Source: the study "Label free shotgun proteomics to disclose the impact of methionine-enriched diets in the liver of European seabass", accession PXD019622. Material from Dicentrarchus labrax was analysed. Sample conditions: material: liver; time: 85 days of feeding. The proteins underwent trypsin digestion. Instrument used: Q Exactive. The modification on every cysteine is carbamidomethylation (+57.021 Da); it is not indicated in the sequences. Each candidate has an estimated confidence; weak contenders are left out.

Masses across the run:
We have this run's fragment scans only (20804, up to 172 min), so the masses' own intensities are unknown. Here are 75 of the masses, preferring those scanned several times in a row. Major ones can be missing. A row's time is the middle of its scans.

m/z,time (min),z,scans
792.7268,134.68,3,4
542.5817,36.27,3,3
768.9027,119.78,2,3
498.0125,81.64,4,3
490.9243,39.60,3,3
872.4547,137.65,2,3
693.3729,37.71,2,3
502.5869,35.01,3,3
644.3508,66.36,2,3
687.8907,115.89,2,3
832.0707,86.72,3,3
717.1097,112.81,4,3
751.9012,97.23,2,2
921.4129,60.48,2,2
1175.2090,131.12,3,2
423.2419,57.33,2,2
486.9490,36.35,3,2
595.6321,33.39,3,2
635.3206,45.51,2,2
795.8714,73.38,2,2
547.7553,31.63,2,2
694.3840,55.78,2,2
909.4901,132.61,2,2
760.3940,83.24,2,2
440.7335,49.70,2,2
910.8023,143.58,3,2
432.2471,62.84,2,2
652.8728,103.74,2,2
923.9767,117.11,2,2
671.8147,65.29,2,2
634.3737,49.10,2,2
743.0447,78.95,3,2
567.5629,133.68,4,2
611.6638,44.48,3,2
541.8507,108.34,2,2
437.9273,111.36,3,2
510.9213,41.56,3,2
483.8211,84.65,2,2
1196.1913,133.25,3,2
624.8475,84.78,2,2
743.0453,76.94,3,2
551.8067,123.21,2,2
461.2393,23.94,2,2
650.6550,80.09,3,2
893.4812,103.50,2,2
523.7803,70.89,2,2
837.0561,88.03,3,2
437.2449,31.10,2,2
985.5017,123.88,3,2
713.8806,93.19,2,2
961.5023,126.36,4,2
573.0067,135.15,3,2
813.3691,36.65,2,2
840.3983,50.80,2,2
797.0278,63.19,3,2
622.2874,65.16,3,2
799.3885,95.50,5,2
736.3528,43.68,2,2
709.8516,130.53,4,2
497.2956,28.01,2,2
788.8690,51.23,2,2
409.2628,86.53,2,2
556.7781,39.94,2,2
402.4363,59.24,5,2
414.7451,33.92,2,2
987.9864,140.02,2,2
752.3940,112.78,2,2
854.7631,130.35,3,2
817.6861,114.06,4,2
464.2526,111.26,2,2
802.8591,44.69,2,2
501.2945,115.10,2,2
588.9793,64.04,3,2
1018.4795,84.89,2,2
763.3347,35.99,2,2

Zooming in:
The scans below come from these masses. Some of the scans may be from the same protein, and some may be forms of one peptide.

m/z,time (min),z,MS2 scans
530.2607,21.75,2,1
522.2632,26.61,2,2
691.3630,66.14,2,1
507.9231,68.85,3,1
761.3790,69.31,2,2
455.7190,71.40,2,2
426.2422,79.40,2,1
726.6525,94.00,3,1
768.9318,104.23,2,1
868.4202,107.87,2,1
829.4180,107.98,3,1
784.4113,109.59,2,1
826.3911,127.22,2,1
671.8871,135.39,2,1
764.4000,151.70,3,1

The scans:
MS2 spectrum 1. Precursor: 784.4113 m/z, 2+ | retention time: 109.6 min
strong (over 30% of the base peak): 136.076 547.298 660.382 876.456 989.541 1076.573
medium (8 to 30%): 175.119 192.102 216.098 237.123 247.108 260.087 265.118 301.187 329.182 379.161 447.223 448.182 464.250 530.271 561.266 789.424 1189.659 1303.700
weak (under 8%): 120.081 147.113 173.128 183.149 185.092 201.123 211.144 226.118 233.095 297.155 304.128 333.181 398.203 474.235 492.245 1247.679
Peak identities: 120.081 [imm. F]; 136.076 [imm. Y]; 173.128 [internal-LS-CO]; 175.119 [y1]; 183.149 [internal-IP-CO]; 201.123 [internal-LS]; 211.144 [internal-IP]; 216.098 [internal-TGG]; 226.118 [internal-PQ]; 237.123 [a2]; 247.108 [b2-H2O]; 265.118 [b2]; 304.128 [b3-H2O]; 329.182 [internal-TGGL]; 379.161 [b4]; 464.250 [a5]; 474.235 [b5-H2O]; 492.245 [b5]; 530.271 [y4-NH3]; 547.298 [y4]; 561.266 [b6-H2O]; 660.382 [y5]; 789.424 [y6]; 876.456 [y7]; 989.541 [y8]; 1076.573 [y9]; 1189.659 [y10]; 1303.700 [y12]
Candidate: YTGGLSISEIPQFR
Assignment confidence: 99%
Protein: Dihydropyrimidine dehydrogenase [NADP(+)] (dpydb, A0A8C4DAH5)

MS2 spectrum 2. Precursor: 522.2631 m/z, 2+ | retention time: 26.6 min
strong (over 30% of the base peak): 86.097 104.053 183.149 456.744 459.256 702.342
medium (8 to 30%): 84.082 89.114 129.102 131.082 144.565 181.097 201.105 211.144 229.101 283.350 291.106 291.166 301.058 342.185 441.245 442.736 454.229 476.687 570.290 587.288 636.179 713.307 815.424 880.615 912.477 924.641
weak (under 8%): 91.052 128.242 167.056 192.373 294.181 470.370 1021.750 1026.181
Peak identities: 84.082 [imm. K-NH3]; 86.097 [imm. L/I]; 104.053 [imm. M]; 129.102 [y1-H2O]; 183.149 [internal-PI-CO]; 201.105 [a2]; 211.144 [internal-PI]; 229.101 [b2]; 291.166 [y3]; 342.185 [b3]; 441.245 [y5-H2O]; 454.229 [internal-PINE]; 456.744 [y9++]; 459.256 [y5]; 570.290 [y6-H2O]; 702.342 [y7]; 815.424 [y8]; 912.477 [y9]
Candidate: MPINEPASGK
Assignment confidence: 99%
Protein: 4-hydroxyphenylpyruvate dioxygenase (hpda, A0A8C4GVK9)

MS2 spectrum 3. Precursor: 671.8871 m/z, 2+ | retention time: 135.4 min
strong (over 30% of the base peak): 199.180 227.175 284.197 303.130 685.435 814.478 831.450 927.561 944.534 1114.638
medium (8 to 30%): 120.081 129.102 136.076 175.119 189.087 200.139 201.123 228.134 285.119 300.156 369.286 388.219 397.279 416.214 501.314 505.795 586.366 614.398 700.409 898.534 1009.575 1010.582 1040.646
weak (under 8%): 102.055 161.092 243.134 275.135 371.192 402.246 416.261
Peak identities: 102.055 [imm. E]; 161.092 [a2]; 175.119 [y1]; 189.087 [b2]; 199.180 [internal-II-CO]; 200.139 [internal-NI-CO]; 227.175 [internal-II]; 228.134 [internal-NI]; 243.134 [internal-IE]; 275.135 [a3]; 284.197 [internal-AIV]; 285.119 [b3-H2O]; 303.130 [b3]; 388.219 [a4]; 402.246 [y3]; 416.214 [b4]; 501.314 [y4]; 614.398 [y5]; 685.435 [y6]; 814.478 [y7]; 927.561 [y8]; 1040.646 [y9]
Candidate: TSNIIEAIVNLR
Assignment confidence: 99%
Protein: 4-hydroxyphenylpyruvate dioxygenase (hpda, A0A8C4GVK9)

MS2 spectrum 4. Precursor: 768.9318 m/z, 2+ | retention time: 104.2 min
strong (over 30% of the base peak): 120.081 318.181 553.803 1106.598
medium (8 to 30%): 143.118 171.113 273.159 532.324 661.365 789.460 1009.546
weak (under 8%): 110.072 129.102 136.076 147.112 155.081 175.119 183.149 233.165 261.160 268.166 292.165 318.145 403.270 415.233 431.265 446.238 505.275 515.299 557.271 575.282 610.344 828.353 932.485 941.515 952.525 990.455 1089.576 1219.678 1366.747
Peak identities: 120.081 [imm. F]; 136.076 [imm. Y]; 143.118 [a2]; 155.081 [internal-PG]; 171.113 [b2]; 175.119 [y1]; 233.165 [internal-LF-CO]; 261.160 [internal-LF]; 268.166 [internal-LPG]; 292.165 [internal-YK]; 318.145 [internal-PGY]; 318.181 [b3]; 403.270 [a4]; 415.233 [internal-FLPG]; 431.265 [b4]; 446.238 [internal-PGYK]; 505.275 [y8++]; 515.299 [y4-NH3]; 532.324 [y4]; 553.803 [y9++]; 575.282 [internal-PGYKE]; 610.344 [y10++]; 661.365 [y5]; 789.460 [y6]; 952.525 [y7]; 1009.546 [y8]; 1089.576 [y9-NH3]; 1106.598 [y9]; 1219.678 [y10]; 1366.747 [y11]
Candidate: GLFLPGYKEPLFR
Assignment confidence: 99%
Protein: 4-hydroxyphenylpyruvate dioxygenase (hpda, A0A8C4GVK9)

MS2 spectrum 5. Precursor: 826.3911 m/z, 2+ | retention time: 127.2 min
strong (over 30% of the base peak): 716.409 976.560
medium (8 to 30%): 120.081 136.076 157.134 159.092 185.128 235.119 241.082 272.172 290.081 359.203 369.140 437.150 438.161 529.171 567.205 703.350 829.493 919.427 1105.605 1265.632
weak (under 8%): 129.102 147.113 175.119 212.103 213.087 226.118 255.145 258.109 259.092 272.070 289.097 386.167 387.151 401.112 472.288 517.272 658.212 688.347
Peak identities: 120.081 [imm. F]; 175.119 [y1]; 241.082 [b2-H2O]; 255.145 [y2-NH3]; 258.109 [internal-EQ]; 259.092 [b2]; 272.070 [internal-CE-H2O]; 272.172 [y2]; 289.097 [internal-QC]; 290.081 [internal-CE]; 359.203 [y3]; 369.140 [b3-H2O]; 387.151 [b3]; 437.150 [internal-CEF]; 472.288 [y4]; 529.171 [b4-H2O]; 658.212 [b5-H2O]; 688.347 [y11-H2O++]; 716.409 [y6]; 829.493 [y7]; 976.560 [y8]; 1105.605 [y9]; 1265.632 [y10]
Candidate: EEQCEFLPFLSPR
Assignment confidence: 99%
Protein: Dihydropyrimidine dehydrogenase [NADP(+)] (dpydb, A0A8C4DAH5)

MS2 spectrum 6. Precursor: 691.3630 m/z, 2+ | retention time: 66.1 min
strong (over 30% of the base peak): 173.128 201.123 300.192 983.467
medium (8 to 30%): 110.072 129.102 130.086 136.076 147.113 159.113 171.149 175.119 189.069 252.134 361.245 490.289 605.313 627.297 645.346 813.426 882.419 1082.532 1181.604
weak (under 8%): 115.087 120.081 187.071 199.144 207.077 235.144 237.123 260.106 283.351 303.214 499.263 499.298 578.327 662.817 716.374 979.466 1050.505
Peak identities: 129.102 [y1-H2O]; 130.086 [y1-NH3]; 136.076 [imm. Y]; 147.113 [y1]; 171.149 [internal-VV-CO]; 173.128 [a2]; 199.144 [internal-VV]; 201.123 [b2]; 300.192 [b3]; 361.245 [y3]; 490.289 [y4]; 605.313 [y5]; 882.419 [y7]; 983.467 [y8]; 1082.532 [y9]; 1181.604 [y10]
Candidate: SIVVTNYDETIK
Assignment confidence: 99%
Protein: 4-hydroxyphenylpyruvate dioxygenase (hpda, A0A8C4GVK9)

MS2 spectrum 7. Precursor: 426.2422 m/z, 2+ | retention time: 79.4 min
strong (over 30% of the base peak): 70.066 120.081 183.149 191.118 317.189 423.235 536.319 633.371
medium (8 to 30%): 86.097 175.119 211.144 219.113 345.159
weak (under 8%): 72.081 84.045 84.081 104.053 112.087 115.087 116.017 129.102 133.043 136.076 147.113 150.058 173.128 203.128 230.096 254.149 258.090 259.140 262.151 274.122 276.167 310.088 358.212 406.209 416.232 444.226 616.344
Peak identities: 70.066 [imm. P]; 86.097 [imm. L/I]; 112.087 [imm. R-NH3]; 120.081 [imm. F]; 175.119 [y1]; 183.149 [internal-PI-CO]; 191.118 [a2]; 211.144 [internal-PI]; 219.113 [b2]; 259.140 [y2-NH3]; 276.167 [y2]; 317.189 [y5++]; 358.212 [internal-FPI]; 406.209 [y3-NH3]; 423.235 [y3]; 536.319 [y4]; 616.344 [y5-NH3]; 633.371 [y5]
Candidate: AFPIFTR
Assignment confidence: 99%
Protein: Aminopeptidase like 1 (A0A8P4G9P6)

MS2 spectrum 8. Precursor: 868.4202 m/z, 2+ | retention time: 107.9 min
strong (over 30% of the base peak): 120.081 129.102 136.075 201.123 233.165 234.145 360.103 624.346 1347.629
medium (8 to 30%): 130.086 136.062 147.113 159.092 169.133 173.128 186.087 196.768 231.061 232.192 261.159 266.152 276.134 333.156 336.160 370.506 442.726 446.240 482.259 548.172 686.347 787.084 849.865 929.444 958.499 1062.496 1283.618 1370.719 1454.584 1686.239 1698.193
Peak identities: 120.081 [imm. F]; 129.102 [y1-H2O]; 130.086 [y1-NH3]; 147.113 [y1]; 233.165 [a2]; 234.145 [y2]; 261.159 [b2]; 333.156 [internal-FQG]; 446.240 [b4]; 482.259 [y4]; 686.347 [y6]; 929.444 [y8]; 1283.618 [y12-CH4SO]; 1347.629 [y12]
Candidate: IFQGLTM[+15.9949]DQGFFTSK
Assignment confidence: 99%
Protein: Dihydropyrimidine dehydrogenase [NADP(+)] (dpydb, A0A8C4DAH5)

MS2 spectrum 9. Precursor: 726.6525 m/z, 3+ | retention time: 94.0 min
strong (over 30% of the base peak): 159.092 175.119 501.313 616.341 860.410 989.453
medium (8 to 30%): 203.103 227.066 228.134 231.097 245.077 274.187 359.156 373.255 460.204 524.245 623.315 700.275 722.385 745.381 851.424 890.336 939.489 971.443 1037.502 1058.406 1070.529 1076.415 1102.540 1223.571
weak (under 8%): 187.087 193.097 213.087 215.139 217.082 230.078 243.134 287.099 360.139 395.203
Peak identities: 159.092 [imm. W]; 175.119 [y1]; 203.103 [a2]; 213.087 [b2-H2O]; 215.139 [internal-LE-CO]; 217.082 [internal-ED-CO]; 227.066 [internal-ED-H2O]; 228.134 [internal-QV]; 231.097 [b2]; 243.134 [internal-LE]; 245.077 [internal-ED]; 274.187 [y2]; 359.156 [b3]; 360.139 [internal-TEE]; 373.255 [y3]; 460.204 [b4]; 501.313 [y4]; 616.341 [y5]; 700.275 [b6-H2O]; 745.381 [y6]; 860.410 [y7]; 890.336 [b8]; 971.443 [y8-H2O]; 989.453 [y8]; 1058.406 [b9-H2O]; 1076.415 [b9]; 1102.540 [y9]
Candidate: TEQTEEGDWLEDEDQVVR
Assignment confidence: 99%
Protein: Dihydropyrimidine dehydrogenase [NADP(+)] (dpydb, A0A8C4DAH5)

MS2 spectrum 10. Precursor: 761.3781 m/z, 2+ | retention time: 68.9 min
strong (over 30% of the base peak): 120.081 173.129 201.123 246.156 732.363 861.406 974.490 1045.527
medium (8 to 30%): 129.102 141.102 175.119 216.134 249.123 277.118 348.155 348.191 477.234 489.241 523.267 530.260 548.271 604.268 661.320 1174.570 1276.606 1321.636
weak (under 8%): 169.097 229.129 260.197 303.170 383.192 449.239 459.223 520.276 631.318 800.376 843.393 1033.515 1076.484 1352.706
Peak identities: 120.081 [imm. F]; 173.129 [a2]; 175.119 [y1]; 201.123 [b2]; 229.129 [y2-NH3]; 246.156 [y2]; 249.123 [internal-FE-CO]; 277.118 [internal-FE]; 348.155 [internal-FEA]; 348.191 [b3]; 449.239 [a4]; 459.223 [b4-H2O]; 477.234 [b4]; 489.241 [y4]; 520.276 [a5]; 523.267 [y9++]; 530.260 [b5-H2O]; 548.271 [b5]; 604.268 [y5]; 661.320 [y11++]; 732.363 [y6]; 843.393 [y7-H2O]; 861.406 [y7]; 974.490 [y8]; 1033.515 [b9]; 1045.527 [y9]; 1174.570 [y10]; 1276.606 [b11]; 1321.636 [y11]
Candidate: SLFEAIEKDQDAR
Assignment confidence: 99%
Protein: 4-hydroxyphenylpyruvate dioxygenase (hpda, A0A8C4GVK9)

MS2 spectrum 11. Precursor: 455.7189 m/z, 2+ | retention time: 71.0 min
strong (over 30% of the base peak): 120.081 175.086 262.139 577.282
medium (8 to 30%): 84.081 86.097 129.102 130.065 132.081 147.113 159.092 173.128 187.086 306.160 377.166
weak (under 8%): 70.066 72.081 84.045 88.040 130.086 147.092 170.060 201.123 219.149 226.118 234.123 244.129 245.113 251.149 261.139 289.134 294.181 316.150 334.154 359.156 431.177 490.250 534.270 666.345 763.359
Peak identities: 84.081 [imm. K-NH3]; 86.097 [imm. L/I]; 88.040 [imm. D]; 120.081 [imm. F]; 129.102 [y1-H2O]; 130.086 [y1-NH3]; 147.113 [y1]; 159.092 [imm. W]; 173.128 [internal-SI-CO]; 201.123 [internal-SI]; 244.129 [y2-H2O]; 245.113 [y2-NH3]; 262.139 [y2]; 306.160 [a2]; 316.150 [internal-SID]; 334.154 [b2]; 359.156 [y3-H2O]; 377.166 [y3]; 431.177 [internal-SIDD]; 490.250 [y4]; 534.270 [b4]; 577.282 [y5]; 763.359 [y6]
Candidate: FWSIDDK
Assignment confidence: 99%
Protein: 4-hydroxyphenylpyruvate dioxygenase (hpda, A0A8C4GVK9)

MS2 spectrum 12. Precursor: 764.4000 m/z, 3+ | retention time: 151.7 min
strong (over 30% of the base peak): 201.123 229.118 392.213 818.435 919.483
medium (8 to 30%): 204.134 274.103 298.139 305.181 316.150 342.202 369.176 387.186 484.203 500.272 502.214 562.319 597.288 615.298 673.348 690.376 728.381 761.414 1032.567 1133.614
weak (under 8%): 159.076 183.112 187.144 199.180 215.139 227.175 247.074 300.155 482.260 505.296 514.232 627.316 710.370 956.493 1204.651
Peak identities: 159.076 [internal-SA]; 187.144 [internal-TL-CO]; 199.180 [internal-II-CO]; 201.123 [a2]; 204.134 [y2]; 215.139 [internal-TL]; 227.175 [internal-II]; 229.118 [b2]; 247.074 [internal-DM]; 274.103 [internal-SAD]; 298.139 [b3-H2O]; 300.155 [internal-ADI]; 305.181 [y3]; 316.150 [b3]; 342.202 [internal-DII]; 369.176 [b4-H2O]; 387.186 [b4]; 392.213 [y4]; 484.203 [b5-H2O]; 502.214 [b5]; 505.296 [y5]; 562.319 [y6]; 597.288 [b6-H2O]; 615.298 [b6]; 673.348 [y7-NH3]; 690.376 [y7]; 710.370 [b7-H2O]; 728.381 [b7]; 761.414 [y8]; 818.435 [y9]; 919.483 [y10]; 956.493 [b9]; 1032.567 [y11]; 1133.614 [y12]; 1204.651 [y13]
Candidate: DLSADIILDMATLTGAQGISTGK
Assignment confidence: 99%
Protein: Aminopeptidase like 1 (A0A8P4G9P6)

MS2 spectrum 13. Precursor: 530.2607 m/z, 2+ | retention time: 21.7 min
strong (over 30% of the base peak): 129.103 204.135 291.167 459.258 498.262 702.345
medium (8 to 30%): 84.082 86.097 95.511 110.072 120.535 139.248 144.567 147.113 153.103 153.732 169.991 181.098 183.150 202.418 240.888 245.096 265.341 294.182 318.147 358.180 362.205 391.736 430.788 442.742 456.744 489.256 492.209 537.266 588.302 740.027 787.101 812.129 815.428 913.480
Against scan 2, the neutral mass is about 16.00 Da heavier. Recurring here: scan 2's y3, y5, y7, y8 and y9++. Shifted by that mass: scan 2's b2 to 245.096, b3 to 358.180.
Peak identities: 84.082 [imm. K-NH3]; 86.097 [imm. L/I]; 129.103 [y1-H2O]; 147.113 [y1]; 181.098 [b2-CH4SO]; 204.135 [y2]; 245.096 [b2]; 291.167 [y3]; 294.182 [b3-CH4SO]; 358.180 [b3]; 362.205 [y4]; 456.744 [y9++]; 459.258 [y5]; 498.262 [p-CH4SO++]; 537.266 [b5-CH4SO]; 588.302 [y6]; 702.345 [y7]; 815.428 [y8]
Candidate: M[+15.9949]PINEPASGK
Assignment confidence: 99%
Protein: 4-hydroxyphenylpyruvate dioxygenase (hpda, A0A8C4GVK9)

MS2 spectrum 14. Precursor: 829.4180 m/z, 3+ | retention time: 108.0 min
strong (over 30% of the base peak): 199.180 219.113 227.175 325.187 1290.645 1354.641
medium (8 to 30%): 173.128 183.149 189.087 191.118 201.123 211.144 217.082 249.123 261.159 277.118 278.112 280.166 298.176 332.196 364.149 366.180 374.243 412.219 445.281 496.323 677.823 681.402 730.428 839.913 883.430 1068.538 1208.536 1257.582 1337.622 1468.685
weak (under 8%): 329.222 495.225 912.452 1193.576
Peak identities: 183.149 [internal-PL-CO]; 189.087 [internal-ES-CO]; 191.118 [internal-FA-CO]; 199.180 [a2]; 211.144 [internal-PL]; 217.082 [internal-ES]; 219.113 [internal-FA]; 227.175 [b2]; 249.123 [internal-FE-CO]; 261.159 [internal-IF]; 277.118 [internal-FE]; 280.166 [internal-SPL-H2O]; 298.176 [internal-SPL]; 325.187 [internal-PLN]; 332.196 [internal-IFA]; 364.149 [internal-FES]; 366.180 [internal-FAF]; 374.243 [b3]; 412.219 [internal-SPLN]; 445.281 [b4]; 495.225 [internal-FAFE]; 496.323 [y4]; 677.823 [y12++]; 681.402 [y6]; 839.913 [y15++]; 883.430 [y16++]; 1257.582 [y11]; 1290.645 [y12-CH4SO]; 1337.622 [y12-NH3]; 1354.641 [y12]; 1468.685 [y13]
Candidate: IIFAFESPLNPGNEEM[+15.9949]GQHLVK
Assignment confidence: 90%
Protein: 4-hydroxyphenylpyruvate dioxygenase (hpda, A0A8C4GVK9)

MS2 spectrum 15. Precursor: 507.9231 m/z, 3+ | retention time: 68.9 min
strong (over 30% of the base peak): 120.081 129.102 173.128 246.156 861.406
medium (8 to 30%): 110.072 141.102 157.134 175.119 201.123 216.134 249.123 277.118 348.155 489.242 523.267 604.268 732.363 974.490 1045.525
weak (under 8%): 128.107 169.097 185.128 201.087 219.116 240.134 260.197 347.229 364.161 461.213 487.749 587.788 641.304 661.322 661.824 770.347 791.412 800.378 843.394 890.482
The same neutral mass as scan 10, at another charge and at about the same time. Shared peaks include that scan's y4, y5, y6, y7, y8, y9, y9++ and y11++.
Peak identities: 120.081 [imm. F]; 157.134 [internal-AI-CO]; 173.128 [a2]; 175.119 [y1]; 185.128 [internal-AI]; 201.087 [internal-EA]; 201.123 [b2]; 246.156 [y2]; 249.123 [internal-FE-CO]; 277.118 [internal-FE]; 348.155 [internal-FEA]; 487.749 [y8++]; 489.242 [y4]; 523.267 [y9++]; 587.788 [y10++]; 604.268 [y5]; 661.322 [y11++]; 661.824 [y11++ isotope]; 732.363 [y6]; 843.394 [y7-H2O]; 861.406 [y7]; 974.490 [y8]; 1045.525 [y9]
Candidate: SLFEAIEKDQDAR
Assignment confidence: 99%
Protein: 4-hydroxyphenylpyruvate dioxygenase (hpda, A0A8C4GVK9)

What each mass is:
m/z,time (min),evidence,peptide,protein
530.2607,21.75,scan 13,M[+15.9949]PINEPASGK,hpda
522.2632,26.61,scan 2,MPINEPASGK,hpda
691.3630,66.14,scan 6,SIVVTNYDETIK,hpda
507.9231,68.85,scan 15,SLFEAIEKDQDAR,hpda
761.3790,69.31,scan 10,SLFEAIEKDQDAR,hpda
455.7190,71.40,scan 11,FWSIDDK,hpda
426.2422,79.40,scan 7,AFPIFTR,Aminopeptidase like 1 (A0A8P4G9P6)
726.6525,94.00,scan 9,TEQTEEGDWLEDEDQVVR,dpydb
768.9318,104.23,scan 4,GLFLPGYKEPLFR,hpda
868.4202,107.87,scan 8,IFQGLTM[+15.9949]DQGFFTSK,dpydb
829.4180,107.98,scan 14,IIFAFESPLNPGNEEM[+15.9949]GQHLVK,hpda
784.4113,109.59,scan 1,YTGGLSISEIPQFR,dpydb
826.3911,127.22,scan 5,EEQCEFLPFLSPR,dpydb
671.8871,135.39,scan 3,TSNIIEAIVNLR,hpda
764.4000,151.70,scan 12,DLSADIILDMATLTGAQGISTGK,Aminopeptidase like 1 (A0A8P4G9P6)

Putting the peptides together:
- Scans 1, 5, 8 and 9: 4 peptides of Dihydropyrimidine dehydrogenase [NADP(+)] (dpydb, A0A8C4DAH5). These scans cover residues 219-232, 290-304, 379-391 and 408-425 of its 1025 residues.
- Scans 2, 3, 4, 6, 10, 11, 13, 14 and 15: 7 peptides of 4-hydroxyphenylpyruvate dioxygenase (hpda, A0A8C4GVK9). These scans cover residues 67-88, 155-167, 210-216, 227-248, 272-283 and 367-379 of its 398 residues.
- Scans 7 and 12: 2 peptides of Aminopeptidase like 1 (A0A8P4G9P6). These scans cover residues 130-136 and 362-384 of its 526 residues.